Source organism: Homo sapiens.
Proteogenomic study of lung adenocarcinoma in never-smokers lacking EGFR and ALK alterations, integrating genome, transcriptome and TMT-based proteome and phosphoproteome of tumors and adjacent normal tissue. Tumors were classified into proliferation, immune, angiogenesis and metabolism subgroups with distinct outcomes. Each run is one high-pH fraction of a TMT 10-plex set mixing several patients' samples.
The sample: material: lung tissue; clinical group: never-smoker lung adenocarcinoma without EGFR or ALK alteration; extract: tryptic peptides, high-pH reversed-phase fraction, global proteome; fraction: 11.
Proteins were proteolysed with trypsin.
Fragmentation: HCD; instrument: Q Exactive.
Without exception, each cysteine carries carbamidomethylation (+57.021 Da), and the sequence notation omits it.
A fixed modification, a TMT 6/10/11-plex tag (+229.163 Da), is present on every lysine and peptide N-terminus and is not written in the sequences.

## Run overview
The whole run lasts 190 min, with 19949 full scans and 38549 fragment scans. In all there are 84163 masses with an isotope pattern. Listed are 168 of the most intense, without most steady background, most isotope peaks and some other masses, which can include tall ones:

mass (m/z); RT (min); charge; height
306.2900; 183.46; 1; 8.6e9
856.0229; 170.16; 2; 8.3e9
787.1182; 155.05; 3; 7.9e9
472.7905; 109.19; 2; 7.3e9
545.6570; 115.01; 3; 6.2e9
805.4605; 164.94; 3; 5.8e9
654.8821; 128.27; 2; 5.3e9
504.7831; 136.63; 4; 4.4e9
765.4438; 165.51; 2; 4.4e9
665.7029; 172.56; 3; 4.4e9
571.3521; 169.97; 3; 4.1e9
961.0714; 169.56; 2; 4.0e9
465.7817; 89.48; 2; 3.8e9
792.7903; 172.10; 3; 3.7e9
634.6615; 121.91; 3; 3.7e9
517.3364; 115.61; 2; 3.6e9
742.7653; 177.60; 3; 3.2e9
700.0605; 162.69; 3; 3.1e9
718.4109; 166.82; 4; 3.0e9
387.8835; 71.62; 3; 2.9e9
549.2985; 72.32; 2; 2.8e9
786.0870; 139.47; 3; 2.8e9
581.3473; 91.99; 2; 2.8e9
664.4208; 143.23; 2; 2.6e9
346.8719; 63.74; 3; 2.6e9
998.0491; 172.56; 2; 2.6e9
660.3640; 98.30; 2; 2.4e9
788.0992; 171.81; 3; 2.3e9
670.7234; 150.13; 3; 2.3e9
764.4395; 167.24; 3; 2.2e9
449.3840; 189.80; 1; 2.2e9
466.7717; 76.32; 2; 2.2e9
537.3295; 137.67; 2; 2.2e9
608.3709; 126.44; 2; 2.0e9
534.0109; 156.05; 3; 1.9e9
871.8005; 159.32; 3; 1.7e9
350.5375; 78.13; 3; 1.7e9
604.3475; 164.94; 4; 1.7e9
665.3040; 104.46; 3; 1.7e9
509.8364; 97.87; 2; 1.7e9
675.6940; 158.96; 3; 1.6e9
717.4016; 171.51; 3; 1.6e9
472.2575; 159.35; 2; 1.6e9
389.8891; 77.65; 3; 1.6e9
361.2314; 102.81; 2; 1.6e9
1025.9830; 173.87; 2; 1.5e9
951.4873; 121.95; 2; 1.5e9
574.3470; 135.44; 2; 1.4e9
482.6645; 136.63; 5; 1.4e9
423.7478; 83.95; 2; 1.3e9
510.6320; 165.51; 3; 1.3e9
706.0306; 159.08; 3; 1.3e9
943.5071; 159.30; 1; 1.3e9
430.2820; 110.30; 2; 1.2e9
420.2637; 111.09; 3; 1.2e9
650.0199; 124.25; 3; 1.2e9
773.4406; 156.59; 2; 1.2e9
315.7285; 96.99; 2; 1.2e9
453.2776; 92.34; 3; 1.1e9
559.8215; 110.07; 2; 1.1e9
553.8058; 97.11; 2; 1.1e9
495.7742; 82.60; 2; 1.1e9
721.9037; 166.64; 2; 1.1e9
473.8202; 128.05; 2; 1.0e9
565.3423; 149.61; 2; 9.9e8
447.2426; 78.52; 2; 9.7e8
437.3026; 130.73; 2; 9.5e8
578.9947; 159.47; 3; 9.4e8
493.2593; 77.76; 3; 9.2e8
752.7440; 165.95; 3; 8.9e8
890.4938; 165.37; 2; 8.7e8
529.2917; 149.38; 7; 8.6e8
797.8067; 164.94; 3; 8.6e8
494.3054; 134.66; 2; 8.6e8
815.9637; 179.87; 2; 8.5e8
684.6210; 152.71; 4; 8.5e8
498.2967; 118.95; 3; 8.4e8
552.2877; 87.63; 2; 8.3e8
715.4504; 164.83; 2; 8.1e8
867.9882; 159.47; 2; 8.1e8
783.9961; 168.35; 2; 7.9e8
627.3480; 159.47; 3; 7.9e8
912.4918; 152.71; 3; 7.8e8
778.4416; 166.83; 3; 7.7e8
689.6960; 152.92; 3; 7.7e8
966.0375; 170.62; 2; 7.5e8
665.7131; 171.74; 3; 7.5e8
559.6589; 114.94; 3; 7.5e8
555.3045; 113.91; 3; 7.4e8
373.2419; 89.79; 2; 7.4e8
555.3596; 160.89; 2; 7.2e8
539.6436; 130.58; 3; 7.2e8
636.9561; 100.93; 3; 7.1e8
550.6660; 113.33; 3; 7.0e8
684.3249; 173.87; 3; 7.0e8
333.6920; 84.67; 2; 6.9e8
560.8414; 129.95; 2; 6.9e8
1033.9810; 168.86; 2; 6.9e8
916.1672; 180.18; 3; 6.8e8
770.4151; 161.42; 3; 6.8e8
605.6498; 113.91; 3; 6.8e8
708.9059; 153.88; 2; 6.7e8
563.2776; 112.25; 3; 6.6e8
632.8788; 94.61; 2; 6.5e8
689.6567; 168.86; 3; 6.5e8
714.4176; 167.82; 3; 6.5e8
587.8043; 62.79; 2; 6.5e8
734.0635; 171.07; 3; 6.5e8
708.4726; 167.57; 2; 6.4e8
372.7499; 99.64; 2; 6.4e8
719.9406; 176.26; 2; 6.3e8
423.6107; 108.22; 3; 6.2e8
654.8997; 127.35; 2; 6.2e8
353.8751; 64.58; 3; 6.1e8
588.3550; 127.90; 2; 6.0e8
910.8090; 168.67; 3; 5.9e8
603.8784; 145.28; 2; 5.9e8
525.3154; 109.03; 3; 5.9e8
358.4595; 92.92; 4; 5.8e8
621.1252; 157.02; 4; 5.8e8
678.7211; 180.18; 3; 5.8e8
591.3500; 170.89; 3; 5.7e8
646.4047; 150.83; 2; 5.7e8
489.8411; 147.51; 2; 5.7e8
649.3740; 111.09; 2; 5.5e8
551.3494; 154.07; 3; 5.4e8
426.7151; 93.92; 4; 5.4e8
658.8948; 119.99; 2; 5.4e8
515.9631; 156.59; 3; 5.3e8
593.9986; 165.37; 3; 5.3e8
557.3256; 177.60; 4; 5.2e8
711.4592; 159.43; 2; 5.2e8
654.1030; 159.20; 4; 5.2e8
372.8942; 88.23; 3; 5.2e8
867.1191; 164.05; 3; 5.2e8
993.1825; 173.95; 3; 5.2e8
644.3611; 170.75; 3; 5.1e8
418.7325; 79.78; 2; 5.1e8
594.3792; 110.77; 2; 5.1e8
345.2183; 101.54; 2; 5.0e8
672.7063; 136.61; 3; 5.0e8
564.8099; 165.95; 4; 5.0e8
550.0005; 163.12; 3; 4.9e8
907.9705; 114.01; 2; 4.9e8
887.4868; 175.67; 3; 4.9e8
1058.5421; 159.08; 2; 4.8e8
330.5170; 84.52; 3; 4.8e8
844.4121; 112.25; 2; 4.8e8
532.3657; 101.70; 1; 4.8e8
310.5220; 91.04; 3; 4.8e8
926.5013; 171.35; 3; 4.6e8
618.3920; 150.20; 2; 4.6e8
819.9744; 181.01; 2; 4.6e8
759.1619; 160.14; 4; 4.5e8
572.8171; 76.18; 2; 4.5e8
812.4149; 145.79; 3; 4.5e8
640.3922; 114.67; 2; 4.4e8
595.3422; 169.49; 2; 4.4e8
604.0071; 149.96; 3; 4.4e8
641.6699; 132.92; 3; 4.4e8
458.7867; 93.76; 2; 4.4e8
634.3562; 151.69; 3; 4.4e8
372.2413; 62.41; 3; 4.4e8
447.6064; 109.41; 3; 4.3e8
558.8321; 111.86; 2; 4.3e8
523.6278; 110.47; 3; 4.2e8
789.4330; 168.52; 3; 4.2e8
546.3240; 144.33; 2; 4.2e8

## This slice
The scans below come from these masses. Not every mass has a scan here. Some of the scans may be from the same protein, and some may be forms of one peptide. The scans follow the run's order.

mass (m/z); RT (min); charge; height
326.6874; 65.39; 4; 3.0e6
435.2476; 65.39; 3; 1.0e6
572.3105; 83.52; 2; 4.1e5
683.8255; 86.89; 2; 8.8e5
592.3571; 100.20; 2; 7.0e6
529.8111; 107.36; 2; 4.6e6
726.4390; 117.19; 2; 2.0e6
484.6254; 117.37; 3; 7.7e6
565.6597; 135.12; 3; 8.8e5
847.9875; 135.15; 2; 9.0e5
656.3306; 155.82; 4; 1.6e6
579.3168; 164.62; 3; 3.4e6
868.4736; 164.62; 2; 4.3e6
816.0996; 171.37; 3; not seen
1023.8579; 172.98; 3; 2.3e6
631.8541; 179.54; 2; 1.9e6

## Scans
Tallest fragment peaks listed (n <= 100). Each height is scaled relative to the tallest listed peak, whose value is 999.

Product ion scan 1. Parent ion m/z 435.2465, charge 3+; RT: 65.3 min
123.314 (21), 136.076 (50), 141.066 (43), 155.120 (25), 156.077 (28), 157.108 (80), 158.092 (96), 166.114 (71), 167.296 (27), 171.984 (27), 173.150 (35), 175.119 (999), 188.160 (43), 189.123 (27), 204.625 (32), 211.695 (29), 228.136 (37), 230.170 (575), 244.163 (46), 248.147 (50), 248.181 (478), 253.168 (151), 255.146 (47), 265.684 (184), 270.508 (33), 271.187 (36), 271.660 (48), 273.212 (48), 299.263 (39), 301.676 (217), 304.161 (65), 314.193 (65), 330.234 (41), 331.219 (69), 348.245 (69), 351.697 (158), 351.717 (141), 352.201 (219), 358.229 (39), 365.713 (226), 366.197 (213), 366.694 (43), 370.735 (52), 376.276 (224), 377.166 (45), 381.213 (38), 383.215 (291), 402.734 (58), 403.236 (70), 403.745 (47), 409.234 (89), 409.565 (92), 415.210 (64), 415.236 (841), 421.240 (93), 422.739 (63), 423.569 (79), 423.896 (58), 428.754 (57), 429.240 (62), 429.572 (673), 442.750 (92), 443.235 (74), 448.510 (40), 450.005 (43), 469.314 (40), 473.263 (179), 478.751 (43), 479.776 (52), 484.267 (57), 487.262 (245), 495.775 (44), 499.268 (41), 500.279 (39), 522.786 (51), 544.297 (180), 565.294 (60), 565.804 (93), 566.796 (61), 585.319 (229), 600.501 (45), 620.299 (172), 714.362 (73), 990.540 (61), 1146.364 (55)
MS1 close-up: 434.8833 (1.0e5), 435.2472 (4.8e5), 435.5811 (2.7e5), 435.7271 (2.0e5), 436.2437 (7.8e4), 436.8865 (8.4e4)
Proposed sequence: TRDELERR
Conf.: high
Peak identities: 175.119 [y(1)]; 429.572 [precursor-NH3³⁺]; 230.170 [whole tag]; 487.262 [b(6)²⁺]; 585.319 [b(3)-NH3]; 301.676 [b(3)²⁺]; 366.197 [b(4)²⁺]; 351.697 [y(5)²⁺]; 158.092 [y(1)-NH3]; 157.108 [y(1)-H2O]; 443.235 [y(3)-NH3]; 714.362 [b(4)-NH3]; 166.114 [y(2)²⁺]; 331.219 [b(1)]; 314.193 [y(2)-NH3]; 422.739 [b(5)²⁺]; 429.240 [precursor-H2O³⁺]; 244.163 [b(2)²⁺]; 478.751 [b(6)-NH3²⁺]

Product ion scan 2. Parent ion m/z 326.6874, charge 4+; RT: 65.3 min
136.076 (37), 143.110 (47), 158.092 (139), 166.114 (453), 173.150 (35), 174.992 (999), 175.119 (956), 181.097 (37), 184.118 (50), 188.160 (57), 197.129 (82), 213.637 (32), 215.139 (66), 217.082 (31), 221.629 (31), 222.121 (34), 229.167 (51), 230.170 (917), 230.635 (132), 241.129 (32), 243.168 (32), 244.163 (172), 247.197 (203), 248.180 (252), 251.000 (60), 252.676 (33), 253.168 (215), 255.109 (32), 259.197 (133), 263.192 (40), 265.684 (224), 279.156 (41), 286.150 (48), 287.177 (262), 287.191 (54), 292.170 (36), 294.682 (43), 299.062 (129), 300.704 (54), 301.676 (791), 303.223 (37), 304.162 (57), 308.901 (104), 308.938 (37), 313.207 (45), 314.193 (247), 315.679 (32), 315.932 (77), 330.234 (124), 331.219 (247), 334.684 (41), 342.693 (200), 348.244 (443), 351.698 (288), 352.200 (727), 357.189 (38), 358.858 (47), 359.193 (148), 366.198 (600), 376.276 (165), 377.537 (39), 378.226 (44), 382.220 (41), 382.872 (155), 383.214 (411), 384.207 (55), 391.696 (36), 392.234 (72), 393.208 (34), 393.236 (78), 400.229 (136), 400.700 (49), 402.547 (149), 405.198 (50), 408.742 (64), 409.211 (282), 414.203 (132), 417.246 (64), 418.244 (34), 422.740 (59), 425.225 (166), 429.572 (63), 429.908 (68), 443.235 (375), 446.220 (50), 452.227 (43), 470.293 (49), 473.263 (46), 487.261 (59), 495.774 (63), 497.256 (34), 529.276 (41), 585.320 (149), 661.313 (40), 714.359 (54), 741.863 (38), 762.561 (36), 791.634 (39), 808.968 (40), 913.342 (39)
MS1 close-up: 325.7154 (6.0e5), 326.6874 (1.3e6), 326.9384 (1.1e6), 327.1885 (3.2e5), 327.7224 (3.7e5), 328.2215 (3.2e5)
Same neutral mass as scan 1, at another charge and at about the same time. The peaks in common include scan 1's b(2)²⁺, b(3)²⁺, b(4)²⁺, b(5)²⁺, b(6)²⁺, y(1), y(2)²⁺ and y(5)²⁺.
Proposed sequence: TRDELERR
Conf.: high
Peak identities: 175.119 [y(1)]; 230.170 [whole tag]; 301.676 [b(3)²⁺]; 366.198 [b(4)²⁺]; 166.114 [y(2)²⁺]; 443.235 [y(3)-NH3]; 351.698 [y(5)²⁺]; 409.211 [y(6)²⁺]; 287.177 [y(4)²⁺]; 331.219 [b(1)]; 314.193 [y(2)-NH3]; 342.693 [y(5)-H2O²⁺]; 244.163 [b(2)²⁺]; 585.320 [b(3)-NH3]; 158.092 [y(1)-NH3]; 230.635 [y(3)²⁺]; 422.740 [b(5)²⁺]; 487.261 [b(6)²⁺]; 714.359 [b(4)-NH3]; 400.700 [y(6)-NH3²⁺]; 470.293 [b(2)-NH3]; 286.150 [internal ER]; 313.207 [y(2)-H2O]; 357.189 [b(4)-H2O²⁺]; 303.223 [a(1)]; 222.121 [y(3)-NH3²⁺]; 221.629 [y(3)-H2O²⁺]

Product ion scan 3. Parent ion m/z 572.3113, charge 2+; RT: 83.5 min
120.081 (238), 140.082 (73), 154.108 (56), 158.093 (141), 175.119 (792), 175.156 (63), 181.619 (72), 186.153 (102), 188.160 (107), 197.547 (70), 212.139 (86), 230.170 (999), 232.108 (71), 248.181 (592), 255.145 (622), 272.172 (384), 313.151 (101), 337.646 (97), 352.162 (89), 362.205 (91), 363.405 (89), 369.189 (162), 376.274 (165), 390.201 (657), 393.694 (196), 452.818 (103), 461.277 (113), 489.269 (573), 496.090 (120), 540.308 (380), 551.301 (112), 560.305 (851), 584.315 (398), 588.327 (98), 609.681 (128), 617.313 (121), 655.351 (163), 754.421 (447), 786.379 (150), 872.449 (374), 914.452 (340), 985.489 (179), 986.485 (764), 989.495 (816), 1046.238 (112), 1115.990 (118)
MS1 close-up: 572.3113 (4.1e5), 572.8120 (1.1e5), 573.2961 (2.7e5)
Proposed sequence: CVAPTNPR
Conf.: high
Peak identities: 230.170 [whole tag]; 560.305 [b(3)]; 175.119 [y(1)]; 390.201 [b(1)]; 255.145 [y(2)-NH3]; 489.269 [b(2)]; 754.421 [y(7)]; 584.315 [y(5)]; 272.172 [y(2)]; 872.449 [b(6)]; 655.351 [y(6)]; 369.189 [y(3)-NH3]; 158.093 [y(1)-NH3]; 461.277 [a(2)]; 313.151 [internal PTN]; 362.205 [a(1)]

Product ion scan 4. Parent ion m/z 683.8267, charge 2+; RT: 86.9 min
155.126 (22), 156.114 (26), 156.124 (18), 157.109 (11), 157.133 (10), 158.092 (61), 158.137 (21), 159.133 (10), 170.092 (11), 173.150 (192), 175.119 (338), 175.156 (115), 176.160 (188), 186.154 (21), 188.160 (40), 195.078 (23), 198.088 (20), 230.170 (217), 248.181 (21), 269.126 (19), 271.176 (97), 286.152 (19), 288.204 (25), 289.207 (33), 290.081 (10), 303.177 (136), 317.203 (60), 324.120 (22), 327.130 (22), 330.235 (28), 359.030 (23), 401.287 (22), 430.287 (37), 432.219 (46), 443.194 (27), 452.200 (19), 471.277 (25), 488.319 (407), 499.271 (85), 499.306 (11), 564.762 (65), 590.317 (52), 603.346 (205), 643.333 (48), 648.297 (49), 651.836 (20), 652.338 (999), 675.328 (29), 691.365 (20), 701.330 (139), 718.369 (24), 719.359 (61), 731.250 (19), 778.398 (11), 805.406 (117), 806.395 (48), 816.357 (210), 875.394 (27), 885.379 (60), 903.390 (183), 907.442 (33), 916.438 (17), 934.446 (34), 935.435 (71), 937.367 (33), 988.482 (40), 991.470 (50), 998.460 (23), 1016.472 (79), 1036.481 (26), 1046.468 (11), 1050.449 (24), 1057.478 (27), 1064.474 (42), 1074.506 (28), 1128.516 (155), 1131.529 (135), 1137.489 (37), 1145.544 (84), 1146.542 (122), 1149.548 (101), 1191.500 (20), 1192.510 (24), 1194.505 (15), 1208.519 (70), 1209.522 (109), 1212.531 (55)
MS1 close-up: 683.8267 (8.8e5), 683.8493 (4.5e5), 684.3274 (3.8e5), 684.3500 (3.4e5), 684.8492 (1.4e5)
Proposed sequence: SLCESEEQR
Conf.: high
Peak identities: 175.119 [y(1)]; 230.170 [whole tag]; 303.177 [y(2)]; 935.435 [b(6)]; 158.092 [y(1)-NH3]; 719.359 [b(4)]; 317.203 [b(1)]; 590.317 [b(3)]; 648.297 [y(5)]; 806.395 [b(5)]; 432.219 [y(3)]; 1064.474 [b(7)]; 430.287 [b(2)]; 289.207 [a(1)]; 937.367 [y(7)]; 907.442 [a(6)]; 1036.481 [a(7)]; 1050.449 [y(8)]; 691.365 [a(4)]; 286.152 [y(2)-NH3]; 778.398 [a(5)]; 1046.468 [b(7)-H2O]; 157.109 [y(1)-H2O]

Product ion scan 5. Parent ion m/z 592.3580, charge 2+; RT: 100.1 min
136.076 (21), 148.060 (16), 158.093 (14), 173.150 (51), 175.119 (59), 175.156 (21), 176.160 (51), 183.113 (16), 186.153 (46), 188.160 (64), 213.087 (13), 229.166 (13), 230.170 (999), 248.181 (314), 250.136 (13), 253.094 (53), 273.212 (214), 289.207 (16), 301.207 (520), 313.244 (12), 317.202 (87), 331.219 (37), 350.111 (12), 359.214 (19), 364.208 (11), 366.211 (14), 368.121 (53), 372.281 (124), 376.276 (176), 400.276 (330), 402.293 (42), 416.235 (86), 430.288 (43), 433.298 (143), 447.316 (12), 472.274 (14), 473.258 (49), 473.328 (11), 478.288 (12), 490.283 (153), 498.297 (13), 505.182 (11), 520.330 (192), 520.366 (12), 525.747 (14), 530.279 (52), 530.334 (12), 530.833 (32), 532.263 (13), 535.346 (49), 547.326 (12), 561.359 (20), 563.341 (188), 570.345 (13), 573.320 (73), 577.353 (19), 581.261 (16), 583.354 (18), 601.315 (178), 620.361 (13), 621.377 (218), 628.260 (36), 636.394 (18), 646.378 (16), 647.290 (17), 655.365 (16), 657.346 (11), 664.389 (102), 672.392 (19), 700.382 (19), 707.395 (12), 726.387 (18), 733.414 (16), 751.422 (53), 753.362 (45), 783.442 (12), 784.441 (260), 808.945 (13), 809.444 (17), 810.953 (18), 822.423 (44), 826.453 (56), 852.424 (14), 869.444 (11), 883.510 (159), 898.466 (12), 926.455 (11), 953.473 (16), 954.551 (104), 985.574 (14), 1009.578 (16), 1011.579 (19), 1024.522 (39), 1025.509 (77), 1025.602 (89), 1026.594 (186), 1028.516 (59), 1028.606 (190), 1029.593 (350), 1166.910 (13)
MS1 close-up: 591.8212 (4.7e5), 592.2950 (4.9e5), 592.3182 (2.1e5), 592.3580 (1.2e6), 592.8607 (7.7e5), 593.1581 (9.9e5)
Proposed sequence: AVYTSGK
Conf.: high
Peak identities: 230.170 [whole tag]; 301.207 [b(1)]; 400.276 [b(2)]; 784.441 [y(5)]; 621.377 [y(4)]; 273.212 [a(1)]; 520.330 [y(3)]; 563.341 [b(3)]; 376.276 [y(1)]; 883.510 [y(6)]; 433.298 [y(2)]; 372.281 [a(2)]; 664.389 [b(4)]; 751.422 [b(5)]; 535.346 [a(3)]; 136.076 [immonium Y]; 583.354 [precursor-H2O²⁺]; 636.394 [a(4)]; 646.378 [b(4)-H2O]; 733.414 [b(5)-H2O]

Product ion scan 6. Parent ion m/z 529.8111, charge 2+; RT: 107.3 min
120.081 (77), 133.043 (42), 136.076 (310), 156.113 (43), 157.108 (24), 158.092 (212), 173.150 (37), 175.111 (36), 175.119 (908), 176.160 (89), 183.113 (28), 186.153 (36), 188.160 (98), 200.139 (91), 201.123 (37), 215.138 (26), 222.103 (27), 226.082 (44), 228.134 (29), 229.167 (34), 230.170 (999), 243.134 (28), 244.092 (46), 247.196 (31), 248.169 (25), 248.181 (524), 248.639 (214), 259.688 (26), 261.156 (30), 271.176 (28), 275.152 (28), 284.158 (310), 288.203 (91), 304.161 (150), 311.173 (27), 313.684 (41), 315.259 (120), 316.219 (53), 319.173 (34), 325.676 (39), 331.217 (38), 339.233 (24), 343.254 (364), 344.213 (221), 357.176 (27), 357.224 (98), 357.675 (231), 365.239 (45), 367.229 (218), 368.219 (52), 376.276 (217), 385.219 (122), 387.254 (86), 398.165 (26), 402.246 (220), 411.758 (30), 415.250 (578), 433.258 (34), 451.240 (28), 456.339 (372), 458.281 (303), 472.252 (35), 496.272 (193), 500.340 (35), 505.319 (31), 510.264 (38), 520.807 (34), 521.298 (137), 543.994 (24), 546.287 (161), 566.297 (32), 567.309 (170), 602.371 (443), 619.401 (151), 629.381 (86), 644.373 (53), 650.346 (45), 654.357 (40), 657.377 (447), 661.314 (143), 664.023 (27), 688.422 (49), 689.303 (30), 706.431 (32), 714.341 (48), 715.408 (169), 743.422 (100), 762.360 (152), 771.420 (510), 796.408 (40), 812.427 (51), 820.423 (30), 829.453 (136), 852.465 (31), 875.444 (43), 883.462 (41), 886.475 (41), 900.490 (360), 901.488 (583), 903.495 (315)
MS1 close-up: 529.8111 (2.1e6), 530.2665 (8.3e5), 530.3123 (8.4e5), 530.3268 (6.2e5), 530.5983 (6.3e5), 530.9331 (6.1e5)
Proposed sequence: NALENIR
Conf.: medium
Next best: NALENLR, very low
Peak identities (top candidate): 230.170 [whole tag]; 175.119 [y(1)]; 415.250 [b(2)]; 771.420 [b(5)]; 657.377 [b(4)]; 344.213 [b(1)]; 402.246 [y(3)]; 158.092 [y(1)-NH3]; 715.408 [y(6)]; 521.298 [precursor-NH3²⁺]; 385.219 [y(3)-NH3]; 743.422 [a(5)]; 288.203 [y(2)]; 387.254 [a(2)]; 629.381 [a(4)]; 644.373 [y(5)]; 316.219 [a(1)]; 313.684 [y(5)-H2O²⁺]; 500.340 [a(3)]; 520.807 [precursor-H2O²⁺]; 271.176 [y(2)-NH3]; 357.176 [internal LEN]; 157.108 [y(1)-H2O]

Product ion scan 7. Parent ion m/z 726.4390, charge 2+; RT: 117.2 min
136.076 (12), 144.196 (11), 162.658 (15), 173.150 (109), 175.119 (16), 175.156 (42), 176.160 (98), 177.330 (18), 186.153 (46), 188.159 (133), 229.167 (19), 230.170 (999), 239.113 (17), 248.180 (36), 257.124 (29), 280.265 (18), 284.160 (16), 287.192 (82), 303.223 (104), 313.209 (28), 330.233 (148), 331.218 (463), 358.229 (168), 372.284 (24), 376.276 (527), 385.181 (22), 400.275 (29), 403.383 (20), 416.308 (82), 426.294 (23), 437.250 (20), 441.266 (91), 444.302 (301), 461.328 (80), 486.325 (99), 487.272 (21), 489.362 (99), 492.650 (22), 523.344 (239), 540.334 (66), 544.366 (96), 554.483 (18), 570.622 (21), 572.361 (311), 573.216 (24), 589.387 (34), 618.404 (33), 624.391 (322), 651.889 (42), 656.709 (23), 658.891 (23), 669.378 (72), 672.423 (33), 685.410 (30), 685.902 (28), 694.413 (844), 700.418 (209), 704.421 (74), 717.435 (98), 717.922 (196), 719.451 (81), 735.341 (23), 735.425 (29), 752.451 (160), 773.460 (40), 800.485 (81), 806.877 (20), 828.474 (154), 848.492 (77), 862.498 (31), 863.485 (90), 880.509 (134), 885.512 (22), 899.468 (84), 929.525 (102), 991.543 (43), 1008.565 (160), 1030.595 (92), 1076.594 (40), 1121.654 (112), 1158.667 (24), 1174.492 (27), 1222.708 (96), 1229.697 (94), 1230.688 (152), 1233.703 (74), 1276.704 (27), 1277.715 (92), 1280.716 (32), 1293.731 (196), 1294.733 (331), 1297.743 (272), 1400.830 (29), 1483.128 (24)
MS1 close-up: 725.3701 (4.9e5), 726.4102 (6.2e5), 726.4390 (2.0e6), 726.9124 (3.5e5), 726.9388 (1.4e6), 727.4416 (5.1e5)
Proposed sequence: TLQQQTFK
Conf.: fairly high
Peak identities: 230.170 [whole tag]; 376.276 [y(1)]; 331.218 [b(1)]; 624.391 [y(3)]; 572.361 [b(3)]; 444.302 [b(2)]; 523.344 [y(2)]; 700.418 [b(4)]; 717.922 [precursor-NH3²⁺]; 752.451 [y(4)]; 1008.565 [y(6)]; 828.474 [b(5)]; 880.509 [y(5)]; 1121.654 [y(7)]; 303.223 [a(1)]; 929.525 [b(6)]; 717.435 [precursor-H2O²⁺]; 544.366 [a(3)]; 863.485 [y(5)-NH3]; 416.308 [a(2)]; 800.485 [a(5)]; 991.543 [y(6)-NH3]; 1076.594 [b(7)]; 672.423 [a(4)]; 862.498 [y(5)-H2O]; 735.425 [y(4)-NH3]; 257.124 [internal QQ]; 426.294 [b(2)-H2O]; 385.181 [internal QQQ]

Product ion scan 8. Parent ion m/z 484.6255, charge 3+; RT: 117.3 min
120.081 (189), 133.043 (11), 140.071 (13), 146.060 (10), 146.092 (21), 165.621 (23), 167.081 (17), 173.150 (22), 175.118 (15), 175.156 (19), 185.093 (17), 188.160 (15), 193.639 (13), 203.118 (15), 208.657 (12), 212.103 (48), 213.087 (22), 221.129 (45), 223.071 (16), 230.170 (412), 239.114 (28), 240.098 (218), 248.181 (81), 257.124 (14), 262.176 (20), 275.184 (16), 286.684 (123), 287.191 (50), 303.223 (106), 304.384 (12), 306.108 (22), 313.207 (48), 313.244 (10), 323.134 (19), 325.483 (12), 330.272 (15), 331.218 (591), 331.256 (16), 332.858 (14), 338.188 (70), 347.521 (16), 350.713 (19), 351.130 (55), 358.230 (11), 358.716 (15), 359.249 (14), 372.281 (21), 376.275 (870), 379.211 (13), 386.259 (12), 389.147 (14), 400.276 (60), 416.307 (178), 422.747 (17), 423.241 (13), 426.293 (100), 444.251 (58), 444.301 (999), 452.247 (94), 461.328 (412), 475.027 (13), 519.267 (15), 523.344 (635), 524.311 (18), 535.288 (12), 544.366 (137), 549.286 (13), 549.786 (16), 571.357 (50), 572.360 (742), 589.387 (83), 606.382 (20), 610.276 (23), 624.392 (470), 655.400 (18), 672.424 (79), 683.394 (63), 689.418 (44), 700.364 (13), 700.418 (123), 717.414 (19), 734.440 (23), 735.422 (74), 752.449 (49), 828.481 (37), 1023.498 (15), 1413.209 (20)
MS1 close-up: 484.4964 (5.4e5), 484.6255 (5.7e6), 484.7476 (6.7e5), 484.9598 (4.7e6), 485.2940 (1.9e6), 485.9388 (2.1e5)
The same neutral mass as scan 7, in a different charge state and at about the same time. Shared peaks include that scan's b(2), b(3), b(4), b(5), y(1), y(2), y(3) and y(4).
Proposed sequence: TLQQQTFK
Conf.: high
Peak identities: 444.301 [b(2)]; 376.275 [y(1)]; 572.360 [b(3)]; 523.344 [y(2)]; 331.218 [b(1)]; 624.392 [y(3)]; 230.170 [whole tag]; 120.081 [immonium F]; 416.307 [a(2)]; 544.366 [a(3)]; 700.418 [b(4)]; 303.223 [a(1)]; 426.293 [b(2)-H2O]; 672.424 [a(4)]; 735.422 [y(4)-NH3]; 683.394 [b(4)-NH3]; 752.449 [y(4)]; 828.481 [b(5)]; 734.440 [y(4)-H2O]; 606.382 [y(3)-H2O]; 262.176 [y(2)²⁺]; 359.249 [y(1)-NH3]; 257.124 [internal QQ]

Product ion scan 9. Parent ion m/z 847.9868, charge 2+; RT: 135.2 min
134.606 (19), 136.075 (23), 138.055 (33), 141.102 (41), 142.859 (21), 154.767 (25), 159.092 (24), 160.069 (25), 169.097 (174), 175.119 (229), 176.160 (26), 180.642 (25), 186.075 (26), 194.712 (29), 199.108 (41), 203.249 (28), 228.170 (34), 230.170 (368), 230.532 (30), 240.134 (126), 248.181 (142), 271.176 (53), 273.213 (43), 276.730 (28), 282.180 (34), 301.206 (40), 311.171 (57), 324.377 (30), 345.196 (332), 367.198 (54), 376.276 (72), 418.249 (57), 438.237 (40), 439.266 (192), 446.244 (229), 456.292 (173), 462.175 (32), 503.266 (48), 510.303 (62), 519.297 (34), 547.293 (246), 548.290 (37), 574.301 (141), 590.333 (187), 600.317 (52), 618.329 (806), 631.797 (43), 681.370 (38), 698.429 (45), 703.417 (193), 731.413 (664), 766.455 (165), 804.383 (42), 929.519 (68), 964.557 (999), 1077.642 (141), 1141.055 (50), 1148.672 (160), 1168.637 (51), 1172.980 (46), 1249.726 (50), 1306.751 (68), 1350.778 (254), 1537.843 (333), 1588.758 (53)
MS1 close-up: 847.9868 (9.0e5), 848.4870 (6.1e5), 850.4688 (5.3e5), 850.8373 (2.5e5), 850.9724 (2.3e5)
Proposed sequence: DTTALPTPAAAPAIR
Conf.: high
Peak identities: 964.557 [y(10)]; 618.329 [b(4)]; 731.413 [b(5)]; 230.170 [whole tag]; 345.196 [b(1)]; 1350.778 [y(14)]; 547.293 [b(3)]; 446.244 [b(2)]; 175.119 [y(1)]; 703.417 [a(5)]; 439.266 [y(4)-NH3]; 590.333 [a(4)]; 169.097 [internal PA]; 456.292 [y(4)]; 766.455 [y(8)]; 1148.672 [y(12)]; 1077.642 [y(11)]; 240.134 [internal PAA]; 929.519 [b(7)]; 510.303 [y(5)-NH3]; 311.171 [internal PAAA]; 418.249 [a(2)]; 367.198 [internal PTPA]; 271.176 [y(2)-NH3]; 600.317 [b(4)-H2O]; 1168.637 [b(10)]; 1249.726 [y(13)]; 141.102 [internal PA-CO]; 199.108 [internal PT]; 438.237 [internal PTPAA]; 519.297 [a(3)]; 282.180 [internal ALP]

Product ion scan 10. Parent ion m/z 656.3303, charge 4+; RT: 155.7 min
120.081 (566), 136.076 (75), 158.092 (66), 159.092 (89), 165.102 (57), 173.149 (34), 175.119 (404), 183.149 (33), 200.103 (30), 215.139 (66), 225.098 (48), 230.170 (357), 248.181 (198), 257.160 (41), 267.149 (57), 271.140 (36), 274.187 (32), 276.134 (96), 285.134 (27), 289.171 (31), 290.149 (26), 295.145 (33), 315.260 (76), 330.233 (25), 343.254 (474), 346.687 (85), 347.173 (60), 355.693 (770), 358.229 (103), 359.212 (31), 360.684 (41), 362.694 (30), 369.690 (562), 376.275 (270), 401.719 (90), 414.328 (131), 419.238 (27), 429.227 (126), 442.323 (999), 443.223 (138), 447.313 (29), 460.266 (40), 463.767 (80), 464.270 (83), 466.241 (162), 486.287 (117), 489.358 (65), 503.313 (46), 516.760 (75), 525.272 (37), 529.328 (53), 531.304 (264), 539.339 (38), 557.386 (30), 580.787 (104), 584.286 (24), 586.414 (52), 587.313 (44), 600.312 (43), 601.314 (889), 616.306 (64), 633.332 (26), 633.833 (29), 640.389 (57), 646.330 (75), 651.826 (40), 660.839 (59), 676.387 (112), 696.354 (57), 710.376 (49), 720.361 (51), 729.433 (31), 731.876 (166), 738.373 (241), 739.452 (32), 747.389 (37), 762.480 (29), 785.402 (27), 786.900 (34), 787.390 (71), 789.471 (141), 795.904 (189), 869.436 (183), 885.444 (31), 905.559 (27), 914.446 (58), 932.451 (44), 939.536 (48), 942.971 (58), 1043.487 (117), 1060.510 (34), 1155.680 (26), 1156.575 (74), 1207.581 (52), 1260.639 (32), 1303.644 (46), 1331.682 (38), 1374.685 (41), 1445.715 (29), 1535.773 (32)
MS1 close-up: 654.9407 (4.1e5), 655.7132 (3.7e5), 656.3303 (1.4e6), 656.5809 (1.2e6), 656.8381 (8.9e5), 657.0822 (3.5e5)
Proposed sequence: QQDHFFQAAFLEERDAWVR
Conf.: high
Peak identities: 601.314 [b(3)]; 120.081 [immonium F]; 369.690 [b(4)²⁺]; 175.119 [y(1)]; 230.170 [whole tag]; 531.304 [y(4)]; 738.373 [b(4)]; 795.904 [y(13)²⁺]; 869.436 [y(14)²⁺]; 731.876 [y(12)²⁺]; 466.241 [y(7)²⁺]; 443.223 [b(5)²⁺]; 486.287 [b(2)]; 1043.487 [y(8)-NH3]; 580.787 [b(7)²⁺]; 358.229 [b(1)]; 276.134 [internal FQ]; 401.719 [y(6)²⁺]; 159.092 [immonium W]; 516.760 [b(6)²⁺]; 646.330 [y(5)]; 1156.575 [y(9)-NH3]; 787.390 [y(13)-NH3²⁺]; 158.092 [y(1)-NH3]; 616.306 [b(8)²⁺]; 347.173 [internal FQA]; 660.839 [y(10)²⁺]; 914.446 [y(7)-NH3]; 942.971 [y(15)²⁺]; 267.149 [internal FF-CO]; 696.354 [y(11)²⁺]; 720.361 [b(4)-H2O]; 710.376 [a(4)]; 1303.644 [y(10)-NH3]; 1374.685 [y(11)-NH3]; 360.684 [b(4)-H2O²⁺]; 257.160 [y(2)-NH3]; 460.266 [y(3)]; 651.826 [b(9)²⁺]; 271.140 [internal QAA]; 1060.510 [y(8)]; 786.900 [y(13)-H2O²⁺]; 295.145 [internal FF]; 274.187 [y(2)]; 885.444 [b(5)]; 200.103 [internal QA]; 1445.715 [y(12)-NH3]; 285.134 [internal HF]; 785.402 [y(6)-NH3]; 290.149 [internal AAF]; 330.233 [a(1)]; 584.286 [b(3)-NH3]

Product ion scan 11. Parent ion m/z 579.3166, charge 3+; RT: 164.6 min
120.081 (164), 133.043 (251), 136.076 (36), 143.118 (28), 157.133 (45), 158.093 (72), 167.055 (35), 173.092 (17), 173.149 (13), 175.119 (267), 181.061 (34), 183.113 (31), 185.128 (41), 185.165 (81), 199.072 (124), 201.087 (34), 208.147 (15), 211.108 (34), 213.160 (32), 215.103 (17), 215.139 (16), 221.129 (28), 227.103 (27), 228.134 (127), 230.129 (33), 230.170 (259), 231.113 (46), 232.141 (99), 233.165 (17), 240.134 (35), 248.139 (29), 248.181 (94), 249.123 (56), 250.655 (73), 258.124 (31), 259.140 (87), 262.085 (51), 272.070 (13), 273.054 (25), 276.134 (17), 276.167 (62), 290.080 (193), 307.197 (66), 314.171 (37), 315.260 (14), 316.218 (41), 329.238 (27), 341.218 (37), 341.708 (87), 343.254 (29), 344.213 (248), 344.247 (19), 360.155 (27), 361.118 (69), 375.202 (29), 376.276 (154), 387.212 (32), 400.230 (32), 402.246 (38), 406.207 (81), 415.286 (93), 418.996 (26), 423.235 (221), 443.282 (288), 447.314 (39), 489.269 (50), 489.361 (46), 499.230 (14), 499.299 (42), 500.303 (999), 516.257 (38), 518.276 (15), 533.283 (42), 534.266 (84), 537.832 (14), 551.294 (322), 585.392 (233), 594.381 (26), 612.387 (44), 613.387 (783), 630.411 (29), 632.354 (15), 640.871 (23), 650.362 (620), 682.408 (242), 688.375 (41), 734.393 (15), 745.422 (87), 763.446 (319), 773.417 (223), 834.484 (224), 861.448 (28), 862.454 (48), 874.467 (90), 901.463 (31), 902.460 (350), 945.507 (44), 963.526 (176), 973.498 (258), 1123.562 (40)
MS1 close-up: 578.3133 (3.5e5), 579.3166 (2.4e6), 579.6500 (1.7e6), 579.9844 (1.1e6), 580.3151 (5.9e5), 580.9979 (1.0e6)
Proposed sequence: NVGLCEAIVQFTR
Conf.: high
Peak identities: 500.303 [b(3)]; 613.387 [b(4)]; 650.362 [y(5)]; 902.460 [b(6)]; 551.294 [y(4)]; 763.446 [y(6)]; 443.282 [b(2)]; 175.119 [y(1)]; 230.170 [whole tag]; 973.498 [b(7)]; 133.043 [immonium C(cam)]; 344.213 [b(1)]; 585.392 [a(4)]; 834.484 [y(7)]; 773.417 [b(5)]; 423.235 [y(3)]; 290.080 [internal CE]; 963.526 [y(8)]; 120.081 [immonium F]; 228.134 [internal VQ]; 415.286 [a(2)]; 874.467 [a(6)]; 745.422 [a(5)]; 259.140 [y(2)-NH3]; 534.266 [y(4)-NH3]; 185.165 [internal IV-CO]; 406.207 [y(3)-NH3]; 158.093 [y(1)-NH3]; 361.118 [internal CEA]; 276.167 [y(2)]; 249.123 [internal FT]; 262.085 [internal CE-CO]; 231.113 [internal FT-H2O]; 157.133 [internal AI-CO]; 945.507 [y(8)-H2O]; 533.283 [y(4)-H2O]; 185.128 [internal AI]; 316.218 [a(1)]; 1123.562 [y(9)]; 314.171 [internal EAI]; 341.218 [internal IVQ]; 201.087 [internal EA]; 213.160 [internal IV]; 248.139 [internal QF-CO]; 375.202 [internal VQF]; 221.129 [internal FT-CO]; 276.134 [internal QF]; 173.092 [internal EA-CO]; 632.354 [y(5)-H2O]; 272.070 [internal CE-H2O]

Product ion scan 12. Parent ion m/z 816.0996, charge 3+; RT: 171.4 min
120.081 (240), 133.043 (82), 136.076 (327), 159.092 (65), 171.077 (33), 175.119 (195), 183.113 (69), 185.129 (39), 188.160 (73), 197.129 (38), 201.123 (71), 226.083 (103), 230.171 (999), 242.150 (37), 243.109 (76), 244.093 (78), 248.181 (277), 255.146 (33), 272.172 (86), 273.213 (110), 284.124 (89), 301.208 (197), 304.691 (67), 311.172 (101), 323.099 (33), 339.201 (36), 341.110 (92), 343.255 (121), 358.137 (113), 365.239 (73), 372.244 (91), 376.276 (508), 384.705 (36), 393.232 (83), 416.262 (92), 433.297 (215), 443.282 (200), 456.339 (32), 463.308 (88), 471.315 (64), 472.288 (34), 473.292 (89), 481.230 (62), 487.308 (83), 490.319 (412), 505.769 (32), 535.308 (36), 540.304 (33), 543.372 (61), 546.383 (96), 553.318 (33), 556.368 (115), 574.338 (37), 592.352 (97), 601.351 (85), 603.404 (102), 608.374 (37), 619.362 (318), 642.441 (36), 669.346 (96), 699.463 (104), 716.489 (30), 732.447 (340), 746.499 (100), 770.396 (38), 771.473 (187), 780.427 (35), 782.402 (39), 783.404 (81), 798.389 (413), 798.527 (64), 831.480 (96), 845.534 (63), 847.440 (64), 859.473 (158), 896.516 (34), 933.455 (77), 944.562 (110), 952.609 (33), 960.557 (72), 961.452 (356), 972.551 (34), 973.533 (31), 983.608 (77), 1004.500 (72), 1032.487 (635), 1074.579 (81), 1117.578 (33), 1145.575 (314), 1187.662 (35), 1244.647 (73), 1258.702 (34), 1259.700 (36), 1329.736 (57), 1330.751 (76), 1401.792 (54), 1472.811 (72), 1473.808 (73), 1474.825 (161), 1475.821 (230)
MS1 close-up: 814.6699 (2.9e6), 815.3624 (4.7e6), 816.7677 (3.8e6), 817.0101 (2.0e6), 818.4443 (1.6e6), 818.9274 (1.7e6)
Proposed sequence: YFEEYALVNQDILENK
Conf.: high
Peak identities: 230.171 [whole tag]; 1032.487 [b(6)]; 376.276 [y(1)]; 798.389 [b(4)]; 490.319 [y(2)]; 961.452 [b(5)]; 732.447 [y(4)]; 136.076 [immonium Y]; 619.362 [y(3)]; 1145.575 [b(7)]; 120.081 [immonium F]; 358.137 [internal NQD]; 669.346 [b(3)]; 473.292 [y(2)-NH3]; 601.351 [y(3)-H2O]; 393.232 [b(1)]; 933.455 [a(5)]; 365.239 [a(1)]; 1244.647 [b(8)]; 960.557 [y(6)]; 1004.500 [a(6)]; 845.534 [y(5)]; 770.396 [a(4)]; 540.304 [b(2)]; 1117.578 [a(7)]

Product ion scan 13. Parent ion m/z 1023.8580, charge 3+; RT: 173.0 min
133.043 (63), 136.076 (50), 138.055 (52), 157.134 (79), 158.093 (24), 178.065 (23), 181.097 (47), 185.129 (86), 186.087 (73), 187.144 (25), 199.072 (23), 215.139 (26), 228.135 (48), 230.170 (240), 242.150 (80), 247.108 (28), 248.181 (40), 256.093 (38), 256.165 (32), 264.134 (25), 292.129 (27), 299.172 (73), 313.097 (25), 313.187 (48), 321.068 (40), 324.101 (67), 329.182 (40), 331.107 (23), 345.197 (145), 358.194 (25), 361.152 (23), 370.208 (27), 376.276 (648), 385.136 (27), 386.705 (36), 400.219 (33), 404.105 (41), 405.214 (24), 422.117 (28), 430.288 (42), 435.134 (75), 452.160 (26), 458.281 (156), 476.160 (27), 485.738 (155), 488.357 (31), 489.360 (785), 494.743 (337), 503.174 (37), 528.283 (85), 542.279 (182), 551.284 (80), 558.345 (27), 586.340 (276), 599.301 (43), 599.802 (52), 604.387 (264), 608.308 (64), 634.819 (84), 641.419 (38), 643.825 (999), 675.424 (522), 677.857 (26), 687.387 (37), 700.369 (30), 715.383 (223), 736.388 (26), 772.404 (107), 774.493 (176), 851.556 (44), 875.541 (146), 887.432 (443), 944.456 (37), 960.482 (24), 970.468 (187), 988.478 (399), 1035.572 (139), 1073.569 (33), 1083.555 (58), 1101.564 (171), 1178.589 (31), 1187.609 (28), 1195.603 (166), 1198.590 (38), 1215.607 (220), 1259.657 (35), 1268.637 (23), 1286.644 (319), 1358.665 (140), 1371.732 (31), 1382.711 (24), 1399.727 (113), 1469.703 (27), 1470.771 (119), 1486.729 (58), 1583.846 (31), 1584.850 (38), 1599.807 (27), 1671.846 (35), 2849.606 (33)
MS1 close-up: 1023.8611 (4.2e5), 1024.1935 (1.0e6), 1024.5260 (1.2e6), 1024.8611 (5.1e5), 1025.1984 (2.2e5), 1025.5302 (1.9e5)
Proposed sequence: DIQEGDTLNAIALQYCCTVADIK
Conf.: high
Peak identities: 489.360 [y(2)]; 376.276 [y(1)]; 675.424 [y(4)]; 887.432 [b(6)]; 988.478 [b(7)]; 1286.644 [b(10)]; 586.340 [b(3)]; 604.387 [y(3)]; 230.170 [whole tag]; 715.383 [b(4)]; 1215.607 [b(9)]; 970.468 [b(7)-H2O]; 774.493 [y(5)]; 1101.564 [b(8)]; 1195.603 [y(8)]; 458.281 [b(2)]; 875.541 [y(6)]; 345.197 [b(1)]; 1358.665 [y(9)]; 1035.572 [y(7)]; 1470.771 [b(12)]; 1399.727 [b(11)]; 772.404 [b(5)]; 185.129 [internal AI]; 242.150 [internal IQ]; 157.134 [internal AI-CO]; 299.172 [internal LNA]; 186.087 [internal NA]; 324.101 [internal YC]; 133.043 [immonium C(cam)]; 1083.555 [b(8)-H2O]; 1486.729 [y(10)]; 136.076 [immonium Y]; 313.187 [internal ALQ]; 228.135 [internal LN]; 430.288 [a(2)]; 404.105 [internal CCT-H2O]; 329.182 [internal TLN]; 321.068 [internal CC]; 1198.590 [b(9)-NH3]; 1584.850 [b(13)+i]; 687.387 [a(4)]; 400.219 [internal TLNA]; 1073.569 [a(8)]; 256.165 [internal AIA]; 1583.846 [b(13)]; 1371.732 [a(11)]; 1187.609 [a(9)]; 422.117 [internal CCT]; 1469.703 [y(10)-NH3]; 1599.807 [y(11)]; 558.345 [a(3)]; 370.208 [internal NAIA]; 292.129 [internal QY]; 215.139 [internal TL]; 452.160 [internal QYC]; 264.134 [internal QY-CO]; 187.144 [internal TL-CO]; 158.093 [internal NA-CO]; 960.482 [a(7)]; 1382.711 [b(11)-NH3]; 405.214 [internal LQY]; 361.152 [internal CTV]; 1268.637 [b(10)-H2O]

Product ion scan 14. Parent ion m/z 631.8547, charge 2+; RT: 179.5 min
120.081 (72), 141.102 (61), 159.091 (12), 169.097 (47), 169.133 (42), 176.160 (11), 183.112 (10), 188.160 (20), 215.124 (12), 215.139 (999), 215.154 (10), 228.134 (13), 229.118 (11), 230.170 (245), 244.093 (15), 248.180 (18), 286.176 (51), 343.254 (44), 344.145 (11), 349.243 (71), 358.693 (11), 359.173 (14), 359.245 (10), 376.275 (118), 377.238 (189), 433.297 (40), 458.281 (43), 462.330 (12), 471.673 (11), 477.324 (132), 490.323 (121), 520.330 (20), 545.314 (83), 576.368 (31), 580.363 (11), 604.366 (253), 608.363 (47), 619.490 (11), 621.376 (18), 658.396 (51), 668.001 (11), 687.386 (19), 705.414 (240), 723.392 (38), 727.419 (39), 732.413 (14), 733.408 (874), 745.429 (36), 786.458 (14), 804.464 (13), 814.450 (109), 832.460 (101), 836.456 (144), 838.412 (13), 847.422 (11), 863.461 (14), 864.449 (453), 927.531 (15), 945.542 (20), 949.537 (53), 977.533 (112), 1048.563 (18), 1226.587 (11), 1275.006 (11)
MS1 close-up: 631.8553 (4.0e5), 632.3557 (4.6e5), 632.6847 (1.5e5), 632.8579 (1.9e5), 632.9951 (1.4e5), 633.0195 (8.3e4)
Proposed sequence: FLNEMIAPV
Conf.: high
Peak identities: 215.139 [y(2)]; 733.408 [b(4)]; 864.449 [b(5)]; 604.366 [b(3)]; 230.170 [whole tag]; 705.414 [a(4)]; 377.238 [b(1)]; 836.456 [a(5)]; 490.323 [b(2)]; 977.533 [b(6)]; 120.081 [immonium F]; 349.243 [a(1)]; 141.102 [internal AP-CO]; 949.537 [a(6)]; 286.176 [y(3)]; 169.097 [internal AP]; 576.368 [a(3)]; 1048.563 [b(7)]; 244.093 [internal NE]; 228.134 [internal LN]; 462.330 [a(2)]; 847.422 [b(5)-NH3]

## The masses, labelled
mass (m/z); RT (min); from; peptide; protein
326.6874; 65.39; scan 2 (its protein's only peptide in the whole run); TRDELERR; NF2 (rests on one peptide)
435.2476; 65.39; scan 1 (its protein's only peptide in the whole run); TRDELERR; NF2 (rests on one peptide)
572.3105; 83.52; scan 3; CVAPTNPR; MCM6
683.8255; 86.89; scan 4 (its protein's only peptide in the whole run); SLCESEEQR; BSPRY (rests on one peptide)
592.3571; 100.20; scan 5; AVYTSGK; MCM6
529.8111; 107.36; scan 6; NALENIR (I or L uncertain); CRYL1 (or a close relative)
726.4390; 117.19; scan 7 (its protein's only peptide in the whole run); TLQQQTFK; RAD23B (or a close relative) (rests on one peptide)
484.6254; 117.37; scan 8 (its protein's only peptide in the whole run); TLQQQTFK; RAD23B (or a close relative) (rests on one peptide)
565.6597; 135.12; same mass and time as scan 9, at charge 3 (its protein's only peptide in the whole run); DTTALPTPAAAPAIR; IMUP (rests on one peptide)
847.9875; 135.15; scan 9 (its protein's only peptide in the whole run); DTTALPTPAAAPAIR; IMUP (rests on one peptide)
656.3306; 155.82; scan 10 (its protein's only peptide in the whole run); QQDHFFQAAFLEERDAWVR; PLEK (rests on one peptide)
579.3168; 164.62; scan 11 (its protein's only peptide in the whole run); NVGLCEAIVQFTR; CCZ1 (rests on one peptide)
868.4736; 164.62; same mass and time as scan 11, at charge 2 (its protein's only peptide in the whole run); NVGLCEAIVQFTR; CCZ1 (rests on one peptide)
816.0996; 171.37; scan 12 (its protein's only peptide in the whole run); YFEEYALVNQDILENK; PRIM1 (rests on one peptide)
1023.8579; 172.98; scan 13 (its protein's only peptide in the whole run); DIQEGDTLNAIALQYCCTVADIK; LYSMD3 (rests on one peptide)
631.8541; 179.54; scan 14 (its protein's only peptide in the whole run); FLNEMIAPV; PCYOX1 (rests on one peptide)

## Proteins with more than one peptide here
- Scans 3 and 5: 2 peptides of DNA replication licensing factor MCM6 (MCM6, Q14566). These scans cover residues 302-309 and 416-422 of its 821 residues.